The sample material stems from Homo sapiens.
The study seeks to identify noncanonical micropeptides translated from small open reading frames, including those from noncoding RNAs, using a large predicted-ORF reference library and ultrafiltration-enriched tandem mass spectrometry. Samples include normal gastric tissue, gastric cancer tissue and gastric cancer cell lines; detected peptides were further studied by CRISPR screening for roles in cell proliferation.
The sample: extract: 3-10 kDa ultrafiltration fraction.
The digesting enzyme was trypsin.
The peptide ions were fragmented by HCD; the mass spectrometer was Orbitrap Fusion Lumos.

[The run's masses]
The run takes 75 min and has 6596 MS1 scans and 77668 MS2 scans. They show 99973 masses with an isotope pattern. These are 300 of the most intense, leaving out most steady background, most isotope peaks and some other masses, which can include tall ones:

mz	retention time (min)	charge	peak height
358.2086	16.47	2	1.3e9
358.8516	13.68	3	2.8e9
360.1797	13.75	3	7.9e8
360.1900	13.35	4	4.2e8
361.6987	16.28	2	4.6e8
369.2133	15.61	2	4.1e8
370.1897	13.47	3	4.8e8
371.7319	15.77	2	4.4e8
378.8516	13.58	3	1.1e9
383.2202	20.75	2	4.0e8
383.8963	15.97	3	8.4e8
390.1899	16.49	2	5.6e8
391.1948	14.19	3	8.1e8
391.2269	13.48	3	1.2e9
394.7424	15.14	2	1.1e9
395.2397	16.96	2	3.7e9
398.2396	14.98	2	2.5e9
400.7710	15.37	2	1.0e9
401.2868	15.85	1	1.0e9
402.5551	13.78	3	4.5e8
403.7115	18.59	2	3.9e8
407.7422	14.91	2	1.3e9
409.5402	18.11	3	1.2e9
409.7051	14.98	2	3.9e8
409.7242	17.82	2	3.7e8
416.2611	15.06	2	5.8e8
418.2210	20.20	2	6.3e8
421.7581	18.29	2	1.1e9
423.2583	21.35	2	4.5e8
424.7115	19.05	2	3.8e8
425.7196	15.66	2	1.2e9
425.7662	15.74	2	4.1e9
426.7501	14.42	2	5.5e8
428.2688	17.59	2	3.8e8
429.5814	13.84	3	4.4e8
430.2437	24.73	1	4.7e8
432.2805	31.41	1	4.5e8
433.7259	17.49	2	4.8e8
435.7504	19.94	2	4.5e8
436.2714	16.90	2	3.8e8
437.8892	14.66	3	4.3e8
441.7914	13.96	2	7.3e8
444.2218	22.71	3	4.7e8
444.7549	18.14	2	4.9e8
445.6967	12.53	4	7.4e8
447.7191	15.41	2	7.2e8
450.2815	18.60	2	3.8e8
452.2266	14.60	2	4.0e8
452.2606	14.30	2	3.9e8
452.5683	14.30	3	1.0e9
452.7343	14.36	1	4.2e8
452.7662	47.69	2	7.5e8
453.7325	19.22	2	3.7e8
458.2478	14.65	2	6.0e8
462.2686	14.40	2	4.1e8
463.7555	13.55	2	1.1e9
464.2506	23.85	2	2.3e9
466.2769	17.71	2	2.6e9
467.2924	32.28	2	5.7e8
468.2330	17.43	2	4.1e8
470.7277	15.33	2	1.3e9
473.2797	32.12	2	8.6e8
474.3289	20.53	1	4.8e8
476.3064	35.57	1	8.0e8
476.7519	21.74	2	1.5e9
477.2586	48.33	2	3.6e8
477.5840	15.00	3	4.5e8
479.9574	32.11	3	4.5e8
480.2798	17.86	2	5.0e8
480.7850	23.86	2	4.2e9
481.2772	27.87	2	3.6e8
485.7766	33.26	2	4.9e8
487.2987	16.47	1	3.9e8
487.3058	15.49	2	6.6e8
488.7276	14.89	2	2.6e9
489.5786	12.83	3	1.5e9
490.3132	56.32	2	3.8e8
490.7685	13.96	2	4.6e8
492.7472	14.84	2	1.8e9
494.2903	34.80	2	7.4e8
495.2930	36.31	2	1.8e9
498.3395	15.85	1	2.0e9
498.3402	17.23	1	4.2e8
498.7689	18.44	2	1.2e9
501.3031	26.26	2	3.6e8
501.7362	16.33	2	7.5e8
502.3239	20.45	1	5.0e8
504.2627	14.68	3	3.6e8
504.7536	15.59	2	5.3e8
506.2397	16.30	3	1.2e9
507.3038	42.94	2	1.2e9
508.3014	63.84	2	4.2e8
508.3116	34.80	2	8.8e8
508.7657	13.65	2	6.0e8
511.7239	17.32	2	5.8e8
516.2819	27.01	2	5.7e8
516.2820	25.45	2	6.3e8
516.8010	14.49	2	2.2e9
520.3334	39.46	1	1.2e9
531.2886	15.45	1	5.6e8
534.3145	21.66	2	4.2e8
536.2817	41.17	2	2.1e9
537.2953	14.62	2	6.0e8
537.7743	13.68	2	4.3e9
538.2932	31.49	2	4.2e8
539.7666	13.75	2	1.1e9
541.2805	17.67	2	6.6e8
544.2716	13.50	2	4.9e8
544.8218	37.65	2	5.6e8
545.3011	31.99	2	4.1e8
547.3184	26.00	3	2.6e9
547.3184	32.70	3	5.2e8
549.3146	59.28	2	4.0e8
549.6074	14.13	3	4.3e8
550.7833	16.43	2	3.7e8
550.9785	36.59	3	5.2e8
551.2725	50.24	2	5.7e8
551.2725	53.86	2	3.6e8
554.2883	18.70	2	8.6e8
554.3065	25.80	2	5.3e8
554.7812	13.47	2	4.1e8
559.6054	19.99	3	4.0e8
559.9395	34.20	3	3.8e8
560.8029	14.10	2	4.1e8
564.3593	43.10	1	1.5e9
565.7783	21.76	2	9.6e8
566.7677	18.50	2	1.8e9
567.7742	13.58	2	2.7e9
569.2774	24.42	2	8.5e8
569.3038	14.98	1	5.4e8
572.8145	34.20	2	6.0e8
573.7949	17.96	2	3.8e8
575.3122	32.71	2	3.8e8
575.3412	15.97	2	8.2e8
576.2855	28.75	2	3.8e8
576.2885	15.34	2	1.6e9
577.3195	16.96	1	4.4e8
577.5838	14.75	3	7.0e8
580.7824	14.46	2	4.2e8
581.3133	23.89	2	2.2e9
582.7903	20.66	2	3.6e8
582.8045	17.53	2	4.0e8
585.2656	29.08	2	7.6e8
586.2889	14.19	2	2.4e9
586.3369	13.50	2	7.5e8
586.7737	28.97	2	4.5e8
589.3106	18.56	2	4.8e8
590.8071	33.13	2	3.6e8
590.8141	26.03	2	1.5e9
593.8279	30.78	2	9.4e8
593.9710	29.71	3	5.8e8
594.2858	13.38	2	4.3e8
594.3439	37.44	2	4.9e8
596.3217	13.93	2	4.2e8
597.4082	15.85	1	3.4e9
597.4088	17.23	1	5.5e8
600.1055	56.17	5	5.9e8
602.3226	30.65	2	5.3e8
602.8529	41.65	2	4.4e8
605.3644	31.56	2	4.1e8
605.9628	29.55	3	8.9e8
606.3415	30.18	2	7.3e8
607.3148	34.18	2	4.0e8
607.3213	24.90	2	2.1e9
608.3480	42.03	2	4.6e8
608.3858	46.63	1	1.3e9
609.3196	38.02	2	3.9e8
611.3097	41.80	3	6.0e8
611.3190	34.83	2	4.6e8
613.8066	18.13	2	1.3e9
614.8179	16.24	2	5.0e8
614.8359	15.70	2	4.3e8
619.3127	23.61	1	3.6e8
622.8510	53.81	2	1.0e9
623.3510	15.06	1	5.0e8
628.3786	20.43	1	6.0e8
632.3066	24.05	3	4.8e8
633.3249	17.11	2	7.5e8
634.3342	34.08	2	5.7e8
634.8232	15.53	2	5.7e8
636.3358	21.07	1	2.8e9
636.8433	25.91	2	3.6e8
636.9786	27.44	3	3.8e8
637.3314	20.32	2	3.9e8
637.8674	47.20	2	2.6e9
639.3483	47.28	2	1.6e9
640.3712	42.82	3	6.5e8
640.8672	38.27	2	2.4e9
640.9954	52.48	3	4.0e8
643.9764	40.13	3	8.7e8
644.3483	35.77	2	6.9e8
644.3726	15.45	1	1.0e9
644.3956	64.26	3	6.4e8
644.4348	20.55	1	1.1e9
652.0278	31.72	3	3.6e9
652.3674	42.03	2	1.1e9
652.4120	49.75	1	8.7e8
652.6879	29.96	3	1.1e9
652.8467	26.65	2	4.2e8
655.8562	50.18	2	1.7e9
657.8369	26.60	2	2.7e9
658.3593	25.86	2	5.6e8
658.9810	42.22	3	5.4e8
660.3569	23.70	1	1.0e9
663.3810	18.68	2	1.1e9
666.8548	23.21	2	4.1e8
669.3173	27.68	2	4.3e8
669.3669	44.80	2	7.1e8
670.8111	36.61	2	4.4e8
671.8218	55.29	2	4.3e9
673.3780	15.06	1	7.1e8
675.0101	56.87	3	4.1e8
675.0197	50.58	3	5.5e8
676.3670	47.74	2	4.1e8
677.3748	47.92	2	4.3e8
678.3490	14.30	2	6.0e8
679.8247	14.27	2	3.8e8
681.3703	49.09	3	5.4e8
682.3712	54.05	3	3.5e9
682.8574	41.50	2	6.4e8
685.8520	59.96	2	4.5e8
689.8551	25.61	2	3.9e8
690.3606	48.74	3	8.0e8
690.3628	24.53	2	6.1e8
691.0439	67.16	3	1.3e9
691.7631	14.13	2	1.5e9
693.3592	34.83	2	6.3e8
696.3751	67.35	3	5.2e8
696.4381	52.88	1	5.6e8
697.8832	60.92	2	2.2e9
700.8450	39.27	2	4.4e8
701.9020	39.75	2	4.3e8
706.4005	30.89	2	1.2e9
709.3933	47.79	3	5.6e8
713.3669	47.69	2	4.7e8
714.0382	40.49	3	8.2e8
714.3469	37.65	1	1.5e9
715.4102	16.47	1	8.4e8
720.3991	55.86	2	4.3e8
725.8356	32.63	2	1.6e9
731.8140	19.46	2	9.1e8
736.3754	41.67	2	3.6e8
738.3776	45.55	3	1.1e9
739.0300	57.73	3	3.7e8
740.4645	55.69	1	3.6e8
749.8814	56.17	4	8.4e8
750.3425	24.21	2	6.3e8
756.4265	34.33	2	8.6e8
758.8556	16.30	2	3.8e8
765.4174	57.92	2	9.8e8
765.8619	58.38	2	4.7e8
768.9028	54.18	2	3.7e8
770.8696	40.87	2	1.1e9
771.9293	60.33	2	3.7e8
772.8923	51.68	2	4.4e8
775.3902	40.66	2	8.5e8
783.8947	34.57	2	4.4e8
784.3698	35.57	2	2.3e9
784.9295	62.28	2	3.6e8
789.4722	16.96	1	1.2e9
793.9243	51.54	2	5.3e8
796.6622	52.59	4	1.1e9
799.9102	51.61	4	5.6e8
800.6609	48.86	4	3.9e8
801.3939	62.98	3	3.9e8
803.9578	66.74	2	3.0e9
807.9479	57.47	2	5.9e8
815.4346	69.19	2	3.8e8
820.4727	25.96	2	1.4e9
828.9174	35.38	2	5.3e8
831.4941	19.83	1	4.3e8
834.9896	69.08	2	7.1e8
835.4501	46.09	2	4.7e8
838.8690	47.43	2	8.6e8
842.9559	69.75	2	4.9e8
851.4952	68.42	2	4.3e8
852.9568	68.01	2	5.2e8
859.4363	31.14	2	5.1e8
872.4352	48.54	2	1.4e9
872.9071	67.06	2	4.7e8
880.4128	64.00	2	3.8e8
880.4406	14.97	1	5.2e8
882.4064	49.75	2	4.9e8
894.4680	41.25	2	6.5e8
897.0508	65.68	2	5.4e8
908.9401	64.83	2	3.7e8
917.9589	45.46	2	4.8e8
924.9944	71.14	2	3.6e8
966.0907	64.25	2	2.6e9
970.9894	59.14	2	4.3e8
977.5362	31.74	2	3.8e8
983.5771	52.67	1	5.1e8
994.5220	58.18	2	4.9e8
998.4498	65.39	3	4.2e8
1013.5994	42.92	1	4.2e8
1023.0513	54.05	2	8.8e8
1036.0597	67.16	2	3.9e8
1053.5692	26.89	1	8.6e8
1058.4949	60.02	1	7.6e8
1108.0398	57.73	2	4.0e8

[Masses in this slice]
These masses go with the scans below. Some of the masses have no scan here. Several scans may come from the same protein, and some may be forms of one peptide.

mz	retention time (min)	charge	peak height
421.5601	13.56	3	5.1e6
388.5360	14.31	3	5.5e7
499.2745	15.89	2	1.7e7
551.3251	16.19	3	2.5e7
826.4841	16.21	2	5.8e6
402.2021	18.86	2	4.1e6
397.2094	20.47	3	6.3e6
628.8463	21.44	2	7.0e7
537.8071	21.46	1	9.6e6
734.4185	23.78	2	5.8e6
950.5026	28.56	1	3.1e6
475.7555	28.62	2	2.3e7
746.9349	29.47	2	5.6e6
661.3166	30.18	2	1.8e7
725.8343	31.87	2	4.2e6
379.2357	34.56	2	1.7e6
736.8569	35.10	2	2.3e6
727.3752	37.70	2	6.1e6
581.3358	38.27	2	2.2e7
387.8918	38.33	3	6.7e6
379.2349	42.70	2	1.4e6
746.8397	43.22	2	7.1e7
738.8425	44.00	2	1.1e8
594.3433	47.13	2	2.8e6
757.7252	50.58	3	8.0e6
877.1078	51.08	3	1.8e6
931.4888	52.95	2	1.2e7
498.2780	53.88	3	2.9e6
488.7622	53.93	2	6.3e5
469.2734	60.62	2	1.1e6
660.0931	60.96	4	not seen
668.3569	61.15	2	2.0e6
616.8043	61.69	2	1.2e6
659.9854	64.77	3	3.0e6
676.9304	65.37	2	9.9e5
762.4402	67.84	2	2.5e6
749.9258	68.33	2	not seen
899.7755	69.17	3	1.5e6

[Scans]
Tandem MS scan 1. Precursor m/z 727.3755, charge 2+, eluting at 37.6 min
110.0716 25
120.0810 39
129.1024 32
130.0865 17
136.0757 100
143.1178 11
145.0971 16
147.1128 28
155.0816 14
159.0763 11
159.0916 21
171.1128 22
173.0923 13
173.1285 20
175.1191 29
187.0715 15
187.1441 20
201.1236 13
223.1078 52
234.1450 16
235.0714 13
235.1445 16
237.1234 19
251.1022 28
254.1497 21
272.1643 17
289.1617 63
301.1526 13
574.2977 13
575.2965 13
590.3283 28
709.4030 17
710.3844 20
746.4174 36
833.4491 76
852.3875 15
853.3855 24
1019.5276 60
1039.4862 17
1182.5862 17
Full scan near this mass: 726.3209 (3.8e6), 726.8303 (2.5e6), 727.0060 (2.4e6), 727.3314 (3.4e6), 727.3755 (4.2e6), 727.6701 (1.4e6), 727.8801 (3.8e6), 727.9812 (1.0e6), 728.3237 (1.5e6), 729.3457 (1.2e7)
Proposed sequence: VATYWSGVGLTGSR (prob. 99%)
Source protein: Uridine diphosphate glucose pyrophosphatase NUDT14 (NUDT14, O95848)
Annotated peaks: 175.1191 y1, 590.3283 y6, 746.4174 y8, 833.4491 y9, 1019.5276 y10, 1182.5862 y11, 171.1128 b2, 272.1643 b3, 254.1497 b3-H2O, 143.1178 a2, 145.0971 internal AT-CO, 155.0816 internal AT-H2O, 159.0763 internal TG, 173.0923 internal AT, 301.1526 internal SGVG, 136.0757 Imm-Y, 159.0916 Imm-W

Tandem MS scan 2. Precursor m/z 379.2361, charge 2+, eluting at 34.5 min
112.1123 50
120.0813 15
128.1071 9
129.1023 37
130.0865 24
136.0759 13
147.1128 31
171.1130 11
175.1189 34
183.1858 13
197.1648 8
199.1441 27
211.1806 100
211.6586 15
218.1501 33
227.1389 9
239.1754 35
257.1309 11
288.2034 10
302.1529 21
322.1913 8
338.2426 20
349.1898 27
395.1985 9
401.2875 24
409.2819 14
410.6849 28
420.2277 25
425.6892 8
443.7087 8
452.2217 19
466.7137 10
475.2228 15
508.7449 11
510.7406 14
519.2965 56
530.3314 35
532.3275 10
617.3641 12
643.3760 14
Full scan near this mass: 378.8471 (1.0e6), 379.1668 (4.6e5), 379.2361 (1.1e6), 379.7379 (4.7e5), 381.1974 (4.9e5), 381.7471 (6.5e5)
Proposed sequence: (+26.02)-IVVAMAK (prob. 85%)
Source protein: Enoyl-CoA hydratase, mitochondrial (ECHS1, P30084)
Annotated peaks: 147.1128 y1, 218.1501 y2, 349.1898 y3, 420.2277 y4, 519.2965 y5, 239.1754 b2, 338.2426 b3, 409.2819 b4, 129.1023 y1-H2O, 130.0865 y1-NH3, 112.1123 a1, 211.1806 a2, 171.1130 internal VA, 199.1441 internal VV, 302.1529 internal VAM

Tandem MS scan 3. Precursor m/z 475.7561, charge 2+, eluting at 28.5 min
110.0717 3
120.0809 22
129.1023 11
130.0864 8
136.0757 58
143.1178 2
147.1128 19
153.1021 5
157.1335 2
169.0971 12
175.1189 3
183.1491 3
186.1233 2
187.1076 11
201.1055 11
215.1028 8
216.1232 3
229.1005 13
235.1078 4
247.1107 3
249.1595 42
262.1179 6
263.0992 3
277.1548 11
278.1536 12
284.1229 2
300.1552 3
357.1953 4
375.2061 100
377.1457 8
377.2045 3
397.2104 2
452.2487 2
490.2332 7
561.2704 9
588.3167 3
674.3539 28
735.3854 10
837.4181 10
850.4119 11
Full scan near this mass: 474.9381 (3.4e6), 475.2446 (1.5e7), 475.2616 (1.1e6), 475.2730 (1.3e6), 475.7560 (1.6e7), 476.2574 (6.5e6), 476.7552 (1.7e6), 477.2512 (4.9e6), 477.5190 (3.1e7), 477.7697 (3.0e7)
Proposed sequence: LYLADPMK (prob. 99%)
Source protein: Signal recognition particle 9 kDa protein (SRP9, P49458)
Annotated peaks: 147.1128 y1, 278.1536 y2, 375.2061 y3, 490.2332 y4, 561.2704 y5, 674.3539 y6, 837.4181 y7, 277.1548 b2, 129.1023 y1-H2O, 130.0864 y1-NH3, 357.1953 y3-H2O, 249.1595 a2, 201.1055 internal PM-CO, 229.1005 internal PM, 284.1229 internal ADP, 300.1552 internal LAD, 397.2104 internal LADP, 136.0757 Imm-Y

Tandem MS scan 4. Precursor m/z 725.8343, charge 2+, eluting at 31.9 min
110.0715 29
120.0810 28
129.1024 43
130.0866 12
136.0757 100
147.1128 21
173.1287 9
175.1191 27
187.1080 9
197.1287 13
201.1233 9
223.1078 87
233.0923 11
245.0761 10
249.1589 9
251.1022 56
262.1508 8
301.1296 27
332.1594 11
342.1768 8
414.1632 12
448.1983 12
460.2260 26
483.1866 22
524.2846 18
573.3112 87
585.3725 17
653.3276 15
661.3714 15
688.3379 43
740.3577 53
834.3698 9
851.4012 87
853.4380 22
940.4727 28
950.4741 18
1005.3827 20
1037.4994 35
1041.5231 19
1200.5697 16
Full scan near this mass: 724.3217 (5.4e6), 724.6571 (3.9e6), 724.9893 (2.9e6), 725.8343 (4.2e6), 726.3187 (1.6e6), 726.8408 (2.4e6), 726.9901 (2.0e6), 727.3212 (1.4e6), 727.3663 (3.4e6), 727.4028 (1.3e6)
Proposed sequence: SYYSVYDLGNNR (prob. 99%)
Source protein: Gastricsin (PGC, P20142)
Annotated peaks: 175.1191 y1, 460.2260 y4, 573.3112 y5, 688.3379 y6, 851.4012 y7, 950.4741 y8, 1037.4994 y9, 1200.5697 y10, 251.1022 b2, 414.1632 b3, 834.3698 y7-NH3, 233.0923 b2-H2O, 483.1866 b4-H2O, 223.1078 a2, 187.1080 internal SV, 136.0757 Imm-Y

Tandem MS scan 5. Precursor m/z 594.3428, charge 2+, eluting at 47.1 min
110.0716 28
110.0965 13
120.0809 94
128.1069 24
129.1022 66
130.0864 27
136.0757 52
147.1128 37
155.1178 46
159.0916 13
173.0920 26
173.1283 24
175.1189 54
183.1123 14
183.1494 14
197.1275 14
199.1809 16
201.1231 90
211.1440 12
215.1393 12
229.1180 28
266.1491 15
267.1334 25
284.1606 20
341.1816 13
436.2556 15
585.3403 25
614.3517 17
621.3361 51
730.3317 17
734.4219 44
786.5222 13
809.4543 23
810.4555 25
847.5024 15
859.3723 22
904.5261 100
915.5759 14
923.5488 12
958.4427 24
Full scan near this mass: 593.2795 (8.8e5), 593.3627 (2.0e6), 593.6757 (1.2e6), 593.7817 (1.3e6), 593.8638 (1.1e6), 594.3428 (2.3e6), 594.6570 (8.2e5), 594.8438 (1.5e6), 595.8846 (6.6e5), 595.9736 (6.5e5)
Proposed sequence: (+26.02)-EKGLLGEFLR (prob. 80%)
Source protein: Gastricsin (PGC, P20142), if the peptide is right
Annotated peaks: 175.1189 y1, 621.3361 y5, 734.4219 y6, 847.5024 y7, 904.5261 y8, 284.1606 b2, 341.1816 b3, 266.1491 b2-H2O, 267.1334 b2-NH3, 436.2556 b4-H2O, 585.3403 precursor-H2O 2+, 120.0809 Imm-F

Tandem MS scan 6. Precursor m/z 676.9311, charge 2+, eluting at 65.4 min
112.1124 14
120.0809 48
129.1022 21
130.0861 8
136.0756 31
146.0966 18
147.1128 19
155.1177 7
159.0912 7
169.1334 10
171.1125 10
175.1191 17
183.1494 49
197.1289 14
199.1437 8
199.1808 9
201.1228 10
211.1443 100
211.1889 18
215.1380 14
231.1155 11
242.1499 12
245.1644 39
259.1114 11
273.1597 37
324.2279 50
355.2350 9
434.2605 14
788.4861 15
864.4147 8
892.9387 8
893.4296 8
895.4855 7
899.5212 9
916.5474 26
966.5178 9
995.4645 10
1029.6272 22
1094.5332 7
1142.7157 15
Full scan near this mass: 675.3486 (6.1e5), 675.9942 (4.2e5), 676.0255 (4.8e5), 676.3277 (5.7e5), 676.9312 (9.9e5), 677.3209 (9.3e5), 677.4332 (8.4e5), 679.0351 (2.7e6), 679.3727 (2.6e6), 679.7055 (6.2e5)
Proposed sequence: (+26.02)-LALIQLQISSIK (prob. 80%)
Source protein: Omega-amidase NIT2 (NIT2, Q9NQR4), if the peptide is right
Annotated peaks: 147.1128 y1, 434.2605 y4, 788.4861 y7, 916.5474 y8, 1029.6272 y9, 1142.7157 y10, 211.1443 b2, 324.2279 b3, 129.1022 y1-H2O, 130.0861 y1-NH3, 899.5212 y8-NH3, 112.1124 a1, 183.1494 a2, 201.1228 internal IS, 242.1499 internal IQ, 355.2350 internal LIQ

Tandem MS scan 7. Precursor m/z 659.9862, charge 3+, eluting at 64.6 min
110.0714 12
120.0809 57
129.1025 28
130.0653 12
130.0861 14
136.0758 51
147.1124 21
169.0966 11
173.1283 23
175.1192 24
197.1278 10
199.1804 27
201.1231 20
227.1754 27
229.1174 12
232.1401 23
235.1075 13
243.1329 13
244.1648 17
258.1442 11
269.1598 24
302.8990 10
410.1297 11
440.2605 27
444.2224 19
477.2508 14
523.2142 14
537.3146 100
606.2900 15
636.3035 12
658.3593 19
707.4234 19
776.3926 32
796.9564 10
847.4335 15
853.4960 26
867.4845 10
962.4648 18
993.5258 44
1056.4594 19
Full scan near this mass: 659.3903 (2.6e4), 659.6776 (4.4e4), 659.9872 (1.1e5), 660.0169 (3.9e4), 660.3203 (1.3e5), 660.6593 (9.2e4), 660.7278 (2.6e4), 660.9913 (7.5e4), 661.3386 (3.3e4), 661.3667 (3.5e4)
Proposed sequence: TSLPAWSAAMDAGLEAMQK (prob. 90%)
Source protein: Triokinase/FMN cyclase (TKFC, Q3LXA3)
Annotated peaks: 147.1124 y1, 477.2508 y4, 606.2900 y5, 776.3926 y7, 847.4335 y8, 962.4648 y9, 129.1025 y1-H2O, 130.0861 y1-NH3, 258.1442 y2-NH3

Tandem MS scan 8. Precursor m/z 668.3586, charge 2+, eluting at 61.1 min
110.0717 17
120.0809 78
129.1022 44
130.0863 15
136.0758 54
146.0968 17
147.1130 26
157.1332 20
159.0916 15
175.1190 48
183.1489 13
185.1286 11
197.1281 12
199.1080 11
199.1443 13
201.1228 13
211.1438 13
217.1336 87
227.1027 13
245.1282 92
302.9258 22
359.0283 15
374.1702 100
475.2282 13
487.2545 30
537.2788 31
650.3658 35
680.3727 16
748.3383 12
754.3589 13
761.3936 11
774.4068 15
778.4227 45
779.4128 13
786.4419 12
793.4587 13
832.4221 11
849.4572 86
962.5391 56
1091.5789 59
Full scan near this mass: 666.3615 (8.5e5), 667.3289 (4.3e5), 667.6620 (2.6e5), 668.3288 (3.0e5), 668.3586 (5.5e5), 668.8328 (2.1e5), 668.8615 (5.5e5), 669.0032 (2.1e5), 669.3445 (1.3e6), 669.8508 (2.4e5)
Proposed sequence: (+26.02)-FAELAQIYAQR (prob. 85%)
Source protein: Omega-amidase NIT2 (NIT2, Q9NQR4)
Annotated peaks: 175.1190 y1, 537.2788 y4, 650.3658 y5, 778.4227 y6, 849.4572 y7, 962.5391 y8, 1091.5789 y9, 245.1282 b2, 374.1702 b3, 487.2545 b4, 761.3936 y6-NH3, 832.4221 y7-NH3, 146.0968 a1, 217.1336 a2, 157.1332 internal LA-CO, 185.1286 internal LA, 120.0809 Imm-F, 136.0758 Imm-Y

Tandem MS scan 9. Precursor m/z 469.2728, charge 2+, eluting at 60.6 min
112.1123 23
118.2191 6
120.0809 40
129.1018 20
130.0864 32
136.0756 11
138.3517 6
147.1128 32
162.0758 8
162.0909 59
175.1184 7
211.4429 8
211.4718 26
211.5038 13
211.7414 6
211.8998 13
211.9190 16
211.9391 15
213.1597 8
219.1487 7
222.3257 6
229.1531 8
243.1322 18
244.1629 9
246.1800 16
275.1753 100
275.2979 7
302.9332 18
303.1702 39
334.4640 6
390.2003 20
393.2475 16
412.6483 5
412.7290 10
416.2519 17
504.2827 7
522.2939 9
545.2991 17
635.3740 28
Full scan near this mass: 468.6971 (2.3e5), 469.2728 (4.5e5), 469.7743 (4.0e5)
Proposed sequence: (+26.02)-LYIEFVK (prob. 90%)
Source protein: Malectin (MLEC, Q14165)
Annotated peaks: 147.1128 y1, 246.1800 y2, 393.2475 y3, 522.2939 y4, 635.3740 y5, 303.1702 b2, 416.2519 b3, 545.2991 b4, 129.1018 y1-H2O, 130.0864 y1-NH3, 229.1531 y2-NH3, 504.2827 y4-H2O, 112.1123 a1, 275.1753 a2, 243.1322 internal IE, 390.2003 internal IEF, 120.0809 Imm-F, 136.0756 Imm-Y

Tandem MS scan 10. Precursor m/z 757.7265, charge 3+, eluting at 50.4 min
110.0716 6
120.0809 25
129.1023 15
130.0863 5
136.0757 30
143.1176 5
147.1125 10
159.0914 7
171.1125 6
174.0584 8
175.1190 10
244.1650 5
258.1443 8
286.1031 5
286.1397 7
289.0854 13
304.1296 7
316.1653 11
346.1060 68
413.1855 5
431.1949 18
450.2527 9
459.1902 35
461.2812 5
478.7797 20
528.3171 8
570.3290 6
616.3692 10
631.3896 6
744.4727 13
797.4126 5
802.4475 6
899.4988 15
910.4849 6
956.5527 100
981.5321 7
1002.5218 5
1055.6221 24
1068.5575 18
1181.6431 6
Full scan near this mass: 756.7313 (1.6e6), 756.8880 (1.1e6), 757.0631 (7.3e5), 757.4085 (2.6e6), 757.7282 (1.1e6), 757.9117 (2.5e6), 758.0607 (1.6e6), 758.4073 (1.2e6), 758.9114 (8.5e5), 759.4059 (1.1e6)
Proposed sequence: ASYVAWGHSTVVNPWGEVLAK (prob. 90%)
Source protein: Omega-amidase NIT2 (NIT2, Q9NQR4)
Annotated peaks: 147.1125 y1, 616.3692 y6, 802.4475 y7, 899.4988 y8, 450.2527 y8 2+, 797.4126 y15 2+, 129.1023 y1-H2O, 130.0863 y1-NH3, 304.1296 b3-H2O, 110.0716 Imm-H, 136.0757 Imm-Y, 159.0914 Imm-W

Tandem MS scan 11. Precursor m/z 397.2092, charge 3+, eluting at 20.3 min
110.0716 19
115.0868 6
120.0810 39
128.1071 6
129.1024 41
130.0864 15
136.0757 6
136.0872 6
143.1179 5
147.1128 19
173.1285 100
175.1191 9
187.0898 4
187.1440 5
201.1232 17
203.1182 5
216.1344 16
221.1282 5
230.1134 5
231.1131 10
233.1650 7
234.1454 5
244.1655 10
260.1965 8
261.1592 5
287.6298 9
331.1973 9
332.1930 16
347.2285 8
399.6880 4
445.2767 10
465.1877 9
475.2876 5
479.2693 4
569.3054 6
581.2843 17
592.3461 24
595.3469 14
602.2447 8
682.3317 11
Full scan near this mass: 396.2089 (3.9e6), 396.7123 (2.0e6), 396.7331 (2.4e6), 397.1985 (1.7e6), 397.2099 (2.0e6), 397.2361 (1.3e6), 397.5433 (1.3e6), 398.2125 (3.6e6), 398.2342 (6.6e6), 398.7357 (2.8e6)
Proposed sequence: (+26.02)-HWDHLTQVK (prob. 60%)
Source protein: Enoyl-CoA hydratase, mitochondrial (ECHS1, P30084), if the peptide is right
Annotated peaks: 147.1128 y1, 475.2876 y4, 465.1877 b3, 602.2447 b4, 129.1024 y1-H2O, 130.0864 y1-NH3, 399.6880 b6-H2O 2+, 136.0872 a1, 110.0716 Imm-H

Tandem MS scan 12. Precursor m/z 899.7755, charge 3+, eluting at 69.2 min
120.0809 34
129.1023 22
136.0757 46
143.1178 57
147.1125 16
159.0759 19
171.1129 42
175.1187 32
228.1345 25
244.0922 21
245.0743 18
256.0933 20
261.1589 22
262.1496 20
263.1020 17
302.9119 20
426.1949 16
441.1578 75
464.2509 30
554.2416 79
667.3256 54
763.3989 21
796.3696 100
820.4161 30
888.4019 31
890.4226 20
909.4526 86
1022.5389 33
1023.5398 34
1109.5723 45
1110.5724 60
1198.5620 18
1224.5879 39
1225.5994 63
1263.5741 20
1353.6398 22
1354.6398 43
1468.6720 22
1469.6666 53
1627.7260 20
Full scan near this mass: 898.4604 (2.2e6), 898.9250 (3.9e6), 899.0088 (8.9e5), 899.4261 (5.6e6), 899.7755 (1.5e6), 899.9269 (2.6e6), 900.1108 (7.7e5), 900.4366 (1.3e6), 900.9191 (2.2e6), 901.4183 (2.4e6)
Proposed sequence: VTNGELLAQYMADAASELGPTTPYGK (prob. 60%)
Source protein: Endophilin-B2 (SH3GLB2, Q9NR46), if the peptide is right
Annotated peaks: 147.1125 y1, 464.2509 y4, 763.3989 y7, 820.4161 y8, 129.1023 y1-H2O, 796.3696 y16-NH3 2+, 909.4526 b9-NH3, 136.0757 Imm-Y

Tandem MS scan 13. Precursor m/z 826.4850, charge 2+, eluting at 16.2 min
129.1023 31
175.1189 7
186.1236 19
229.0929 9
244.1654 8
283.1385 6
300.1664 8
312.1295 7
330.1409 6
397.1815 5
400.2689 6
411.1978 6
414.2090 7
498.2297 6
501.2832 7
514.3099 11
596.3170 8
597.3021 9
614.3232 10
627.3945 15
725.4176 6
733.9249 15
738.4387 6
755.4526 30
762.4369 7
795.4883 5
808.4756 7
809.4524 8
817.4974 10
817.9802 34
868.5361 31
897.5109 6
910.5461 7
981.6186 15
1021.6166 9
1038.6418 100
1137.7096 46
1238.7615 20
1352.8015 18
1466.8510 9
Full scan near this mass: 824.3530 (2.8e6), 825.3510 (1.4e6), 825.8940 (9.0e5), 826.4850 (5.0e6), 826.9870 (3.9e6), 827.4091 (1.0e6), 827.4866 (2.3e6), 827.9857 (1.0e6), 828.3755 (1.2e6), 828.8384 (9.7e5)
Proposed sequence: GKNNTVGLIQLNRPK (prob. 99%)
Source protein: Enoyl-CoA hydratase, mitochondrial (ECHS1, P30084)
Annotated peaks: 244.1654 y2, 400.2689 y3, 514.3099 y4, 627.3945 y5, 755.4526 y6, 868.5361 y7, 981.6186 y8, 1038.6418 y9, 1137.7096 y10, 1238.7615 y11, 1352.8015 y12, 1466.8510 y13, 733.9249 y13 2+, 186.1236 b2, 300.1664 b3, 414.2090 b4, 614.3232 b6, 897.5109 b9, 129.1023 y1-H2O, 1021.6166 y9-NH3, 725.4176 y13-NH3 2+, 283.1385 b3-NH3, 397.1815 b4-NH3, 498.2297 b5-NH3, 596.3170 b6-H2O, 597.3021 b6-NH3, 229.0929 internal NN, 312.1295 internal NNT-H2O, 330.1409 internal NNT

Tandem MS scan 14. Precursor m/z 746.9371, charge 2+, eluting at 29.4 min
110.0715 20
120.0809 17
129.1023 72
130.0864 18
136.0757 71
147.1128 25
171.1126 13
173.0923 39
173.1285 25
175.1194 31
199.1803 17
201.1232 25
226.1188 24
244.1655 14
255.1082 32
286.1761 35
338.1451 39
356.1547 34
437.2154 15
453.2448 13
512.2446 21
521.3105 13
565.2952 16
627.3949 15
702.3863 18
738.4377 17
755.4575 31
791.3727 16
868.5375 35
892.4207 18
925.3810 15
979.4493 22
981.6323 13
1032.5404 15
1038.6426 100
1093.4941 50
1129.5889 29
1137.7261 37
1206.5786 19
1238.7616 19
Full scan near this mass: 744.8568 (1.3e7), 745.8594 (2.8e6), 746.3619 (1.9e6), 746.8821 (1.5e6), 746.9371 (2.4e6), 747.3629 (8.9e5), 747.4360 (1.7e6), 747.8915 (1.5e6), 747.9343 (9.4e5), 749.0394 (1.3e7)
Against scan 13, this peptide measures about 159.10 Da lighter. The peaks in common include scan 13's y2, y5, y6, y7, y8, y9, y10 and y11. Moved by the same mass: scan 13's b4 to 255.1082 (b2 here).
Proposed sequence: (+26.02)-NNTVGLIQLNRPK (prob. 90%)
Source protein: Enoyl-CoA hydratase, mitochondrial (ECHS1, P30084)
Annotated peaks: 147.1128 y1, 244.1655 y2, 627.3949 y5, 755.4575 y6, 868.5375 y7, 981.6323 y8, 1038.6426 y9, 1137.7261 y10, 1238.7616 y11, 255.1082 b2, 356.1547 b3, 512.2446 b5, 129.1023 y1-H2O, 130.0864 y1-NH3, 738.4377 y6-NH3, 338.1451 b3-H2O, 437.2154 b4-H2O, 171.1126 internal GL, 173.1285 internal TV-CO, 201.1232 internal TV

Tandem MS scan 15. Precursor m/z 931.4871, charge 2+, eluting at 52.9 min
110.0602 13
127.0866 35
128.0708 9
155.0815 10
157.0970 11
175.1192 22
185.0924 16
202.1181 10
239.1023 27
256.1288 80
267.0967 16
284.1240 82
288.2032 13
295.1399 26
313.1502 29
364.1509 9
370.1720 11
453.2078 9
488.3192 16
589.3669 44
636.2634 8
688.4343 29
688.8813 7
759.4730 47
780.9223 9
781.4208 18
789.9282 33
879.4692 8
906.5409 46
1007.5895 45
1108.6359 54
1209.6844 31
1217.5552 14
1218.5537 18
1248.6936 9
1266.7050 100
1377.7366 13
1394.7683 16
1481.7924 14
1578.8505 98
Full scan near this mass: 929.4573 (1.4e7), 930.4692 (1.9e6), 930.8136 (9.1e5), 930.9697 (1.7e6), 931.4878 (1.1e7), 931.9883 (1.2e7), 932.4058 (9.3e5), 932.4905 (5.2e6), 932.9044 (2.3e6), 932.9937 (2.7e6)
Proposed sequence: (+26.02)-QEPSQGTTTFAVTSILR (prob. 75%)
Source protein: Immunoglobulin heavy constant alpha 1 (IGHA1, P01876), if the peptide is right
Annotated peaks: 175.1192 y1, 288.2032 y2, 488.3192 y4, 589.3669 y5, 688.4343 y6, 759.4730 y7, 906.5409 y8, 1007.5895 y9, 1108.6359 y10, 1209.6844 y11, 1266.7050 y12, 1394.7683 y13, 1481.7924 y14, 1578.8505 y15, 789.9282 y15 2+, 155.0815 b1, 284.1240 b2, 1248.6936 y12-H2O, 1377.7366 y13-NH3, 688.8813 y13-H2O 2+, 780.9223 y15-H2O 2+, 781.4208 y15-NH3 2+, 267.0967 b2-NH3, 364.1509 b3-NH3, 636.2634 b6-NH3, 127.0866 a1, 256.1288 a2, 157.0970 internal PS-CO, 185.0924 internal PS, 295.1399 internal PSQ-H2O, 313.1502 internal PSQ, 370.1720 internal PSQG

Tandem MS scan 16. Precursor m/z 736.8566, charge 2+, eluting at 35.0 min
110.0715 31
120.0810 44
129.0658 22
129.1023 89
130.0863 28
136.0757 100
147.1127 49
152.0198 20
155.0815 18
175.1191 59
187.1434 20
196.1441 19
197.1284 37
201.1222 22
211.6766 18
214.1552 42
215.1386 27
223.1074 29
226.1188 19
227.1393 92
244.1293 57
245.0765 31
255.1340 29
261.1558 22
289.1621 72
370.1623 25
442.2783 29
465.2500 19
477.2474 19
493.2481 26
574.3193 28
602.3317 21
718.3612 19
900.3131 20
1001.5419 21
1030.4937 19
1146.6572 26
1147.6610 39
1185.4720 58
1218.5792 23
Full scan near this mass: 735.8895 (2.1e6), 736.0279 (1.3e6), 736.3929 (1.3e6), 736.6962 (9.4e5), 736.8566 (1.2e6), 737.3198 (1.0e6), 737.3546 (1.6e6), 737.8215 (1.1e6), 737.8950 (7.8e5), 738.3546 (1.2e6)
Proposed sequence: (+26.02)-EVDEQMLNVQNK (prob. 40%)
Source protein: Tubulin beta-4B chain (TUBB4B, P68371) (or a close relative), if the peptide is right
Annotated peaks: 147.1127 y1, 261.1558 y2, 602.3317 y5, 1218.5792 y10, 255.1340 b2, 370.1623 b3, 129.1023 y1-H2O, 130.0863 y1-NH3, 244.1293 y2-NH3, 227.1393 a2

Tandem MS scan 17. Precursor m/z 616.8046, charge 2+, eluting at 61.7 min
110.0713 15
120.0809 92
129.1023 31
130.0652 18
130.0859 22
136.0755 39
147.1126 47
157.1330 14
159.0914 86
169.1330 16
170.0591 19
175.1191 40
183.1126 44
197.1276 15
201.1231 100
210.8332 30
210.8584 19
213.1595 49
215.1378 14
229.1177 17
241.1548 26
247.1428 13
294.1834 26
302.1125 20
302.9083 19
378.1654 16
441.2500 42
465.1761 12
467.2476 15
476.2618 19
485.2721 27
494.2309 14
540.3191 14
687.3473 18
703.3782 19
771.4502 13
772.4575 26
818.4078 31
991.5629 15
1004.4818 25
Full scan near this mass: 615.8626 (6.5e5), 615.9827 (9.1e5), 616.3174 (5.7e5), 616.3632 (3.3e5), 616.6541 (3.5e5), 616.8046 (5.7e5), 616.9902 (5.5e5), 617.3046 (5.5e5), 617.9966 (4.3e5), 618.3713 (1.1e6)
Proposed sequence: EVWDYVFFK (prob. 99%)
Source protein: Leucine--tRNA ligase, cytoplasmic (LARS1, Q9P2J5)
Annotated peaks: 147.1126 y1, 294.1834 y2, 441.2500 y3, 540.3191 y4, 703.3782 y5, 818.4078 y6, 1004.4818 y7, 229.1177 b2, 129.1023 y1-H2O, 130.0859 y1-NH3, 494.2309 y7-NH3 2+, 201.1231 a2, 247.1428 internal VF, 302.1125 internal WD, 378.1654 internal DYV, 465.1761 internal WDY, 120.0809 Imm-F, 136.0755 Imm-Y, 159.0914 Imm-W

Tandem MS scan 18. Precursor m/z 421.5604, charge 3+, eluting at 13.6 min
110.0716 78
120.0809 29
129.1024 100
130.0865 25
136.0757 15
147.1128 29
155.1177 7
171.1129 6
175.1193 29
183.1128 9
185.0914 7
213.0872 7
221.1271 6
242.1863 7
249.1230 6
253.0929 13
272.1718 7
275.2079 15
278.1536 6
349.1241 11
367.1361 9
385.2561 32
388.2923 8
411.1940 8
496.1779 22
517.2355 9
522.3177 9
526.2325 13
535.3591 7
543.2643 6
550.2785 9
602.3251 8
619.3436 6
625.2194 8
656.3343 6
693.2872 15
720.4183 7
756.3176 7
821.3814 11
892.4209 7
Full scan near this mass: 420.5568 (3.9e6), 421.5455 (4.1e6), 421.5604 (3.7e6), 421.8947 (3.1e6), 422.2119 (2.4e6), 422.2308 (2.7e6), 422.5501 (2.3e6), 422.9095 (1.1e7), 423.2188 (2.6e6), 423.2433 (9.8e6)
Proposed sequence: KKEEILDEMK (prob. 90%)
Source protein: Probable RNA-binding protein 46 (RBM46, Q8TBY0)
Annotated peaks: 147.1128 y1, 278.1536 y2, 129.1024 b2 2+, 130.0865 y1-NH3, 550.2785 b9-NH3 2+

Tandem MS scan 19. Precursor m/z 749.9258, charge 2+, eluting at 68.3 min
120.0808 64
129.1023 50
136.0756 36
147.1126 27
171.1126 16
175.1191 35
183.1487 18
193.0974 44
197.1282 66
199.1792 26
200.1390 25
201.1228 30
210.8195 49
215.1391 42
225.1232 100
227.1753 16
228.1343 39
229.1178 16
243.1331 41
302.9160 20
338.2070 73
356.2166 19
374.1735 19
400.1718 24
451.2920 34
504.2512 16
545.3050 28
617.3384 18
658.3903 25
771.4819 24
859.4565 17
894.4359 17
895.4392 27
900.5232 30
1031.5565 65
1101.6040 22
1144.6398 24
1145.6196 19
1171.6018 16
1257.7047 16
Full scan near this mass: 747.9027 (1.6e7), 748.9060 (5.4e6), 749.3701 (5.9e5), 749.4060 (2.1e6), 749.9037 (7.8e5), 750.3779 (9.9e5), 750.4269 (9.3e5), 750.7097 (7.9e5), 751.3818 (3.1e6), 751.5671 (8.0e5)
Proposed sequence: AGVMALANLLQIQ(+0.98)R (prob. 45%); AGVMALANLLQ(+0.98)IQR (prob. 30%)
Source protein: RNA transcription, translation and transport factor protein (RTRAF, Q9Y224), if the peptide is right
Annotated peaks under the best match: 175.1191 y1, 545.3050 y4, 658.3903 y5, 228.1343 b3, 200.1390 a3

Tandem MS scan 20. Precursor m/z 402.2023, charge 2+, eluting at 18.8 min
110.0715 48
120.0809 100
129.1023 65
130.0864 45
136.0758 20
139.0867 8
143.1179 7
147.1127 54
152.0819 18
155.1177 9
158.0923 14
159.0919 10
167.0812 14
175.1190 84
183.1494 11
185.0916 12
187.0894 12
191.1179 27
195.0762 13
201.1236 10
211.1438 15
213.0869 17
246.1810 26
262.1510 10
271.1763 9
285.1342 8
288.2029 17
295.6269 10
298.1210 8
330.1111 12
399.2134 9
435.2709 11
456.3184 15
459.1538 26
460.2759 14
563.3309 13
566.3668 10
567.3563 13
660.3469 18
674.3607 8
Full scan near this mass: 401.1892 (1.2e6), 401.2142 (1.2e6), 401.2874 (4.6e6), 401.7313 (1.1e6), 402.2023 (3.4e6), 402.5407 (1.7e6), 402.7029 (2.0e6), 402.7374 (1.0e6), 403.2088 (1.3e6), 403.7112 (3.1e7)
Proposed sequence: (+26.02)-EGMDVVK (prob. 70%)
Source protein: Peptidyl-prolyl cis-trans isomerase F, mitochondrial (PPIF, P30405), if the peptide is right
Annotated peaks: 147.1127 y1, 246.1810 y2, 460.2759 y4, 213.0869 b2, 459.1538 b4, 129.1023 y1-H2O, 130.0864 y1-NH3, 195.0762 b2-H2O, 185.0916 a2

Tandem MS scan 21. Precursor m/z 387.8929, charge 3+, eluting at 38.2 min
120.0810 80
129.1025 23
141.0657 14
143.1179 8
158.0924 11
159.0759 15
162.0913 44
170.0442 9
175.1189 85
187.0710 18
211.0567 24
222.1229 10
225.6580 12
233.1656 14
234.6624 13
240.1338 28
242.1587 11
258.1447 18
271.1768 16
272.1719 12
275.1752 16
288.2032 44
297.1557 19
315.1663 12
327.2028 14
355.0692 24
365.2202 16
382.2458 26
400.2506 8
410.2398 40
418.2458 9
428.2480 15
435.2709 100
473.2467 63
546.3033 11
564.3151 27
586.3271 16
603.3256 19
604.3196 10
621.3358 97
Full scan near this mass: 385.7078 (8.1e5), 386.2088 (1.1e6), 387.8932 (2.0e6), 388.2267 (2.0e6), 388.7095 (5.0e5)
Proposed sequence: EKGLLGEFLR (prob. 99%)
Source protein: Gastricsin (PGC, P20142)
Annotated peaks: 175.1189 y1, 288.2032 y2, 435.2709 y3, 564.3151 y4, 621.3358 y5, 258.1447 b2, 315.1663 b3, 428.2480 b4, 158.0924 y1-NH3, 271.1768 y2-NH3, 418.2458 y3-NH3, 546.3033 y4-H2O, 603.3256 y5-H2O, 240.1338 b2-H2O, 297.1557 b3-H2O, 410.2398 b4-H2O, 159.0759 internal GE-CO, 187.0710 internal GE, 120.0810 Imm-F

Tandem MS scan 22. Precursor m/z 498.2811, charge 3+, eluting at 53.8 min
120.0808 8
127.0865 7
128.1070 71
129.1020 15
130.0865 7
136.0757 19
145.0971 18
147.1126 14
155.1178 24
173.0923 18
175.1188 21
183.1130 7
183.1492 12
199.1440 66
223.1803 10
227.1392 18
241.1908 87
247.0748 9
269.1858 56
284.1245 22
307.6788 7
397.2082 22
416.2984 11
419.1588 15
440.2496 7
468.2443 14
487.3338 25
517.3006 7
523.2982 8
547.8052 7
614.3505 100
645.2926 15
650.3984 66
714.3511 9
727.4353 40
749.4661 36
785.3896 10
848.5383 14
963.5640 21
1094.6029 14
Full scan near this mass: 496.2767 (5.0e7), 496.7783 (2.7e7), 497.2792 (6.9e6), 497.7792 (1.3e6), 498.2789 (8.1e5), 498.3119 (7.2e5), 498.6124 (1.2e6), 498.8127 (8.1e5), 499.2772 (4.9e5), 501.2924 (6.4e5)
Proposed sequence: (+26.02)-TVTAMDVVYALKR (prob. 80%)
Source protein: Histone H4 (H4C1, P62805), if the peptide is right
Annotated peaks: 175.1188 y1, 416.2984 y3, 487.3338 y4, 650.3984 y5, 749.4661 y6, 848.5383 y7, 963.5640 y8, 1094.6029 y9, 547.8052 y9 2+, 227.1392 b2, 645.2926 b6, 199.1440 a2, 419.1588 internal TAMD, 136.0757 Imm-Y

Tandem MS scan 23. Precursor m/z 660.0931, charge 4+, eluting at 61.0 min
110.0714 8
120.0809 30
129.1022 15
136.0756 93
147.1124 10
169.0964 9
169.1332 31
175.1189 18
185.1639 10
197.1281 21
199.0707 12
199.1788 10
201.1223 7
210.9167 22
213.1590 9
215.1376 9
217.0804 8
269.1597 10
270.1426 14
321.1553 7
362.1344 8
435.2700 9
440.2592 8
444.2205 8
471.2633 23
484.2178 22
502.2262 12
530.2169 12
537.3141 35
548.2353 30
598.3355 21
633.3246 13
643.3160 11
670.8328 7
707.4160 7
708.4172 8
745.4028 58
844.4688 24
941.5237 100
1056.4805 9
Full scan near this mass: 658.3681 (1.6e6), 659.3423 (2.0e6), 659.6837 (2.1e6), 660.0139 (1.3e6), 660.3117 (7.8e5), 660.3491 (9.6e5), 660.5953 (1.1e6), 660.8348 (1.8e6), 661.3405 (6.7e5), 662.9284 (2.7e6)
Proposed sequence: LVVLDEELEGISPDELKDELPER (prob. 60%)
Source protein: Glia maturation factor beta (GMFB, P60983), if the peptide is right
Annotated peaks: 175.1189 y1, 670.8328 y11 2+, 213.1590 b2, 185.1639 a2

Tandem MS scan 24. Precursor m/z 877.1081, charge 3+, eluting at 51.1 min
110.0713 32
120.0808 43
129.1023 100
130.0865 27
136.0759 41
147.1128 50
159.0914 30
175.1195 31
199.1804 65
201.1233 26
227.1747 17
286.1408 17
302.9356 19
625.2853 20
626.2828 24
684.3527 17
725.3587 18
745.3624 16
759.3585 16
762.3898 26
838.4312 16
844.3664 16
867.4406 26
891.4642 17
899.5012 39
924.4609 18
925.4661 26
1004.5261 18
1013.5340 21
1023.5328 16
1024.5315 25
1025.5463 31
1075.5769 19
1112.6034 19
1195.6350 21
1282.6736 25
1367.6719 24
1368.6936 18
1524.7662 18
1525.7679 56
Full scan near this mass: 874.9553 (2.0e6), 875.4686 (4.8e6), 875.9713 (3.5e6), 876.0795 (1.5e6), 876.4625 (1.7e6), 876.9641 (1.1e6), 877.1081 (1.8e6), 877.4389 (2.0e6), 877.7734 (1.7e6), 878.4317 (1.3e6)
Proposed sequence: DDKASYVAWGHSTVVNPWGEVLAK (prob. 60%)
Source protein: Omega-amidase NIT2 (NIT2, Q9NQR4), if the peptide is right
Annotated peaks: 147.1128 y1, 899.5012 y8, 1013.5340 y9, 1112.6034 y10, 759.3585 b14 2+, 129.1023 y1-H2O, 130.0865 y1-NH3, 201.1233 y2-NH3, 286.1408 internal GEV, 110.0713 Imm-H, 136.0759 Imm-Y, 159.0914 Imm-W

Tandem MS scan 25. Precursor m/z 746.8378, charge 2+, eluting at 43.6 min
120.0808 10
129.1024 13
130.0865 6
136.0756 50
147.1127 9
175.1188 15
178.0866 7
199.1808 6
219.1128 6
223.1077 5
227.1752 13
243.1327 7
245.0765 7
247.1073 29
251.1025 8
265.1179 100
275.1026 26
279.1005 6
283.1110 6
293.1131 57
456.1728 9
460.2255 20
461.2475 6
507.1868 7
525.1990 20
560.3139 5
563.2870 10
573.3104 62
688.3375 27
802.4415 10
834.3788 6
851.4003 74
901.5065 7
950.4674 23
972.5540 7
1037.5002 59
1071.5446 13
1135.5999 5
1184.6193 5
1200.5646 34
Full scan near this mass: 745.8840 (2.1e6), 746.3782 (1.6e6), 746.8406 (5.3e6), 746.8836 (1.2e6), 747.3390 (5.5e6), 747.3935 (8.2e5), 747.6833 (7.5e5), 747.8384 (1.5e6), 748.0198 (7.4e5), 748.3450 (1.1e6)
Against scan 4, the neutral mass is about 42.01 Da heavier. The peaks in common include that scan's y1, y4, y5, y6, y7, y8, y9 and y10. Shifted by that mass: scan 4's b2 to 293.1131, b3 to 456.1728.
Proposed sequence: (+42.01)-SYYSVYDLGNNR (prob. 85%)
Source protein: Gastricsin (PGC, P20142)
Annotated peaks: 175.1188 y1, 460.2255 y4, 573.3104 y5, 688.3375 y6, 851.4003 y7, 950.4674 y8, 1037.5002 y9, 1200.5646 y10, 293.1131 b2, 456.1728 b3, 834.3788 y7-NH3, 275.1026 b2-H2O, 525.1990 b4-H2O, 265.1179 a2, 223.1077 internal YS-CO, 251.1025 internal YS, 136.0756 Imm-Y

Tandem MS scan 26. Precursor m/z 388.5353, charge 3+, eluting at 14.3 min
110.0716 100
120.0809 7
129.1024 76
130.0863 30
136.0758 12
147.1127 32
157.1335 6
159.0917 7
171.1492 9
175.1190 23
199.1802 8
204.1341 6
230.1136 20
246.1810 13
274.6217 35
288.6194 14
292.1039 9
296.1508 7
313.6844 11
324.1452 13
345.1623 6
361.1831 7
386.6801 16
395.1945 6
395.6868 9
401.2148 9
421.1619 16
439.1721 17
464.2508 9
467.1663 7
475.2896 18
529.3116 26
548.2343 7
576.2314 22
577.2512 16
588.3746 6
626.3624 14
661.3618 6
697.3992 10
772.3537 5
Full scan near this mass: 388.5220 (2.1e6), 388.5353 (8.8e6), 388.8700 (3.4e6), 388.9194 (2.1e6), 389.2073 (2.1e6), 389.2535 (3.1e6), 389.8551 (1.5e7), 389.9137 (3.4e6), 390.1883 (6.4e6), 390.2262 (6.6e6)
Proposed sequence: HWDHLTQVK (prob. 99%)
Source protein: Enoyl-CoA hydratase, mitochondrial (ECHS1, P30084)
Annotated peaks: 147.1127 y1, 246.1810 y2, 475.2896 y4, 588.3746 y5, 324.1452 b2, 439.1721 b3, 576.2314 b4, 288.6194 b4 2+, 345.1623 b5 2+, 395.6868 b6 2+, 129.1024 y1-H2O, 130.0863 y1-NH3, 421.1619 b3-H2O, 772.3537 b6-H2O, 386.6801 b6-H2O 2+, 296.1508 a2, 548.2343 a4, 230.1136 internal TQ, 110.0716 Imm-H, 159.0917 Imm-W

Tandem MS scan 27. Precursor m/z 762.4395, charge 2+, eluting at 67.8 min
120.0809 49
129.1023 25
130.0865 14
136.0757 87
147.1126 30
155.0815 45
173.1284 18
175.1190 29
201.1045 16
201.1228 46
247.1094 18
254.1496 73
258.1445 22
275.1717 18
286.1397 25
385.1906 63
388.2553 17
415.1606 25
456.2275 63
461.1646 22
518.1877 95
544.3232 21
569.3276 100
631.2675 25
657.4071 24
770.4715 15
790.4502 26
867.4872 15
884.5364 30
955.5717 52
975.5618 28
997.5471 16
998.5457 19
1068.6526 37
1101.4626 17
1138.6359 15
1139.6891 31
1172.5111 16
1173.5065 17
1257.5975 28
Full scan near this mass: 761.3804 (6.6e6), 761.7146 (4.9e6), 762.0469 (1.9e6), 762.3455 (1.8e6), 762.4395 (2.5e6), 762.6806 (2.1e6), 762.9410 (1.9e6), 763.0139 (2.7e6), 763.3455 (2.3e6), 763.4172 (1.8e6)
Proposed sequence: (+26.02)-AGVMALANLLQIQR (prob. 90%)
Source protein: RNA transcription, translation and transport factor protein (RTRAF, Q9Y224)
Annotated peaks: 175.1190 y1, 544.3232 y4, 657.4071 y5, 884.5364 y7, 955.5717 y8, 1068.6526 y9, 1139.6891 y10, 155.0815 b2, 254.1496 b3, 385.1906 b4, 456.2275 b5

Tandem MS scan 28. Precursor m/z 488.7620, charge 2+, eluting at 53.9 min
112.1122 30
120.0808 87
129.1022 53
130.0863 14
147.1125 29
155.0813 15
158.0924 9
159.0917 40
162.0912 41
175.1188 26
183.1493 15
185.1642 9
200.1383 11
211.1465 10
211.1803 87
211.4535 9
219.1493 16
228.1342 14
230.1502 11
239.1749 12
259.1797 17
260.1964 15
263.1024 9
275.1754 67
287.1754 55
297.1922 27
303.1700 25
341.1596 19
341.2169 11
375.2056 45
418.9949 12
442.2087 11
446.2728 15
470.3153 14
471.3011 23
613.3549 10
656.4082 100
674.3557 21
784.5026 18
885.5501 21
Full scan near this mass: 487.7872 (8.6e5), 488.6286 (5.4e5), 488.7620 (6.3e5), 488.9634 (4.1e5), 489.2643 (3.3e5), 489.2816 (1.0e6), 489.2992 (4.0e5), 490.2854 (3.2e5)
Proposed sequence: (+26.02)-LYLADPMK (prob. 40%)
Source protein: Signal recognition particle 9 kDa protein (SRP9, P49458), if the peptide is right
Annotated peaks: 147.1125 y1, 375.2056 y3, 674.3557 y6, 303.1700 b2, 129.1022 y1-H2O, 130.0863 y1-NH3, 112.1122 a1, 275.1754 a2

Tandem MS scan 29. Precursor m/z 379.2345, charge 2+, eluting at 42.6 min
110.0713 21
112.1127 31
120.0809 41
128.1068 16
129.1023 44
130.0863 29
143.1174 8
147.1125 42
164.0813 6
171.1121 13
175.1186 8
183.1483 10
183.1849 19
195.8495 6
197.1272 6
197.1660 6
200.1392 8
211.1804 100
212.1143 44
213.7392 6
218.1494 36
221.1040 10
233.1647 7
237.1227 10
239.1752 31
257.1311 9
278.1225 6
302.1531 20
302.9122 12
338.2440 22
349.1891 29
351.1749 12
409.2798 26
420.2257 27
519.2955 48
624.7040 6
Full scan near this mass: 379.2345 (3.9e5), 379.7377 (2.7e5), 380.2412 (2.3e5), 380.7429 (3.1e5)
Same precursor as scan 2, but 8 min later. The peaks in common include that scan's b2, b3, b4, y1, y2, y3, y4 and y5.
Proposed sequence: (+26.02)-IVVAMAK (prob. 90%)
Source protein: Enoyl-CoA hydratase, mitochondrial (ECHS1, P30084)
Annotated peaks: 147.1125 y1, 218.1494 y2, 349.1891 y3, 420.2257 y4, 519.2955 y5, 239.1752 b2, 338.2440 b3, 409.2798 b4, 129.1023 y1-H2O, 130.0863 y1-NH3, 200.1392 y2-H2O, 112.1127 a1, 211.1804 a2, 143.1174 internal VA-CO, 171.1121 internal VA, 302.1531 internal VAM

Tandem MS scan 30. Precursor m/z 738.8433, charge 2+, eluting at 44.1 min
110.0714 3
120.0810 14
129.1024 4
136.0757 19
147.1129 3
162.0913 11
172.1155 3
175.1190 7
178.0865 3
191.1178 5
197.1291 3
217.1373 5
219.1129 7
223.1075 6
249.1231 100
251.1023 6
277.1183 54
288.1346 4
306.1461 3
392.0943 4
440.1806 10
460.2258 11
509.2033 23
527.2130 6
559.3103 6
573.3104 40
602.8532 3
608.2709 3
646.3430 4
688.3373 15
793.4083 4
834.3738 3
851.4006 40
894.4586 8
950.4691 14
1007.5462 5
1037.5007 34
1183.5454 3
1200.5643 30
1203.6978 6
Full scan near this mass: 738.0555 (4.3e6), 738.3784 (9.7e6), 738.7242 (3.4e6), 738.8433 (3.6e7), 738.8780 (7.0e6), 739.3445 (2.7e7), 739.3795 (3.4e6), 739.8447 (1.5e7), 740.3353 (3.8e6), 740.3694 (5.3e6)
Compared with scan 4, this peptide measures about 26.02 Da heavier. Shared peaks include scan 4's y1, y4, y5, y6, y7, y8, y9 and y10. Moved by the same mass: scan 4's b2 to 277.1183, b3 to 440.1806.
Proposed sequence: (+26.02)-SYYSVYDLGNNR (prob. 80%)
Source protein: Gastricsin (PGC, P20142), if the peptide is right
Annotated peaks: 175.1190 y1, 460.2258 y4, 573.3104 y5, 688.3373 y6, 851.4006 y7, 950.4691 y8, 1037.5007 y9, 1200.5643 y10, 277.1183 b2, 440.1806 b3, 527.2130 b4, 834.3738 y7-NH3, 1183.5454 y10-NH3, 509.2033 b4-H2O, 608.2709 b5-H2O, 249.1231 a2, 223.1075 internal YS-CO, 251.1023 internal YS, 136.0757 Imm-Y

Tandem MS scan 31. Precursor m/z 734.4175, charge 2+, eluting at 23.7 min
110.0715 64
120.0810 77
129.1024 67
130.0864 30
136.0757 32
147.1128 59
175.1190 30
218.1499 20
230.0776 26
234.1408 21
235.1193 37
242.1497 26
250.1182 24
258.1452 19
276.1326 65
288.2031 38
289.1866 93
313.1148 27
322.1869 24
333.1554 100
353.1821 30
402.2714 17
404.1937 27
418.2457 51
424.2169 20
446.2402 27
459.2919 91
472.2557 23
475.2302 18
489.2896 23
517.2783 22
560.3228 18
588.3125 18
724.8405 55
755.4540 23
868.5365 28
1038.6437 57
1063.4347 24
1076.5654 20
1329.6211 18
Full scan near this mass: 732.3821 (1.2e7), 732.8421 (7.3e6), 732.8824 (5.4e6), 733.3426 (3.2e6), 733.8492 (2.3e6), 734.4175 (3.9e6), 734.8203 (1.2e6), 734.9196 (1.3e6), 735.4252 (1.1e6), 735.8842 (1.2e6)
Relative to scan 14, the neutral mass is about 25.04 Da lighter. The peaks in common include scan 14's y1, y6, y7 and y9.
Proposed sequence: NN(+0.98)TVGLIQLNRPK (prob. 60%); N(+0.98)NTVGLIQLNRPK (prob. 25%)
Source protein: Enoyl-CoA hydratase, mitochondrial (ECHS1, P30084)
Annotated peaks under the best match: 147.1128 y1, 755.4540 y6, 868.5365 y7, 1038.6437 y9, 230.0776 b2, 129.1024 y1-H2O, 130.0864 y1-NH3, 313.1148 b3-H2O

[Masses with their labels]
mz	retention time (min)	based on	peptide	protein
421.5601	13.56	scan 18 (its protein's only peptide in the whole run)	KKEEILDEMK	RBM46 (rests on one peptide)
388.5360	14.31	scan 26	HWDHLTQVK	ECHS1
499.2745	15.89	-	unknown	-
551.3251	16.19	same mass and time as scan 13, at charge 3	GKNNTVGLIQLNRPK	ECHS1
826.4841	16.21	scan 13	GKNNTVGLIQLNRPK	ECHS1
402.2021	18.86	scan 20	(+26.02)-EGMDVVK (uncertain)	PPIF, if the peptide is right
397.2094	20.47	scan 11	(+26.02)-HWDHLTQVK (uncertain)	ECHS1, if the peptide is right
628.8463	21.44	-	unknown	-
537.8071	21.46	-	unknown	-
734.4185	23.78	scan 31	NN(+0.98)TVGLIQLNRPK (site uncertain)	ECHS1
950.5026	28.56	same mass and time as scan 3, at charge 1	LYLADPMK	SRP9
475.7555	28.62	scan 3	LYLADPMK	SRP9
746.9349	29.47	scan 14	(+26.02)-NNTVGLIQLNRPK	ECHS1
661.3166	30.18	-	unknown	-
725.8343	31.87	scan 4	SYYSVYDLGNNR	PGC
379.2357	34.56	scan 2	(+26.02)-IVVAMAK	ECHS1
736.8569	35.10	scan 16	(+26.02)-EVDEQMLNVQNK (only a guess)	TUBB4B (or a close relative), if the peptide is right
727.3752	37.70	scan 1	VATYWSGVGLTGSR	NUDT14
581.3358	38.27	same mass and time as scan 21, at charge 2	EKGLLGEFLR	PGC
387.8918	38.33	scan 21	EKGLLGEFLR	PGC
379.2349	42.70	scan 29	(+26.02)-IVVAMAK	ECHS1
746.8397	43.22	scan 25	(+42.01)-SYYSVYDLGNNR	PGC
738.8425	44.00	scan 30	(+26.02)-SYYSVYDLGNNR (uncertain)	PGC, if the peptide is right
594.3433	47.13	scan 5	(+26.02)-EKGLLGEFLR (uncertain)	PGC, if the peptide is right
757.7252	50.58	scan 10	ASYVAWGHSTVVNPWGEVLAK	NIT2
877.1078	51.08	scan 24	DDKASYVAWGHSTVVNPWGEVLAK (uncertain)	NIT2, if the peptide is right
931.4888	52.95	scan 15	(+26.02)-QEPSQGTTTFAVTSILR (uncertain)	IGHA1, if the peptide is right
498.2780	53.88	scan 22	(+26.02)-TVTAMDVVYALKR (uncertain)	H4C1, if the peptide is right
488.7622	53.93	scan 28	(+26.02)-LYLADPMK (only a guess)	SRP9, if the peptide is right
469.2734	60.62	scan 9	(+26.02)-LYIEFVK	MLEC
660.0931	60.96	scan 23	LVVLDEELEGISPDELKDELPER (uncertain)	GMFB, if the peptide is right
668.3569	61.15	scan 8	(+26.02)-FAELAQIYAQR	NIT2
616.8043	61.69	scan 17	EVWDYVFFK	LARS1
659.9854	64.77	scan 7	TSLPAWSAAMDAGLEAMQK	TKFC
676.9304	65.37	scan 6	(+26.02)-LALIQLQISSIK (uncertain)	NIT2, if the peptide is right
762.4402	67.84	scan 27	(+26.02)-AGVMALANLLQIQR	RTRAF
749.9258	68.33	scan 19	AGVMALANLLQIQ(+0.98)R (only a guess)	RTRAF, if the peptide is right
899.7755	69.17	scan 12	VTNGELLAQYMADAASELGPTTPYGK (uncertain)	SH3GLB2, if the peptide is right

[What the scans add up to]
- Scans 2, 13, 14, 26, 29 and 31: 4 peptides of Enoyl-CoA hydratase, mitochondrial (ECHS1, P30084). These scans cover residues 42-56, 119-127 and 235-241 of its 290 residues. Scan 11 may belong here too.
- Scans 4, 21 and 25: 2 peptides of Gastricsin (PGC, P20142). These scans cover residues 35-44 and 370-381 of its 388 residues. Scans 5 and 30 may belong here too.
- Scans 8 and 10: 2 peptides of Omega-amidase NIT2 (NIT2, Q9NQR4). These scans cover residues 158-168 and 214-234 of its 276 residues. Scans 6 and 24 may belong here too.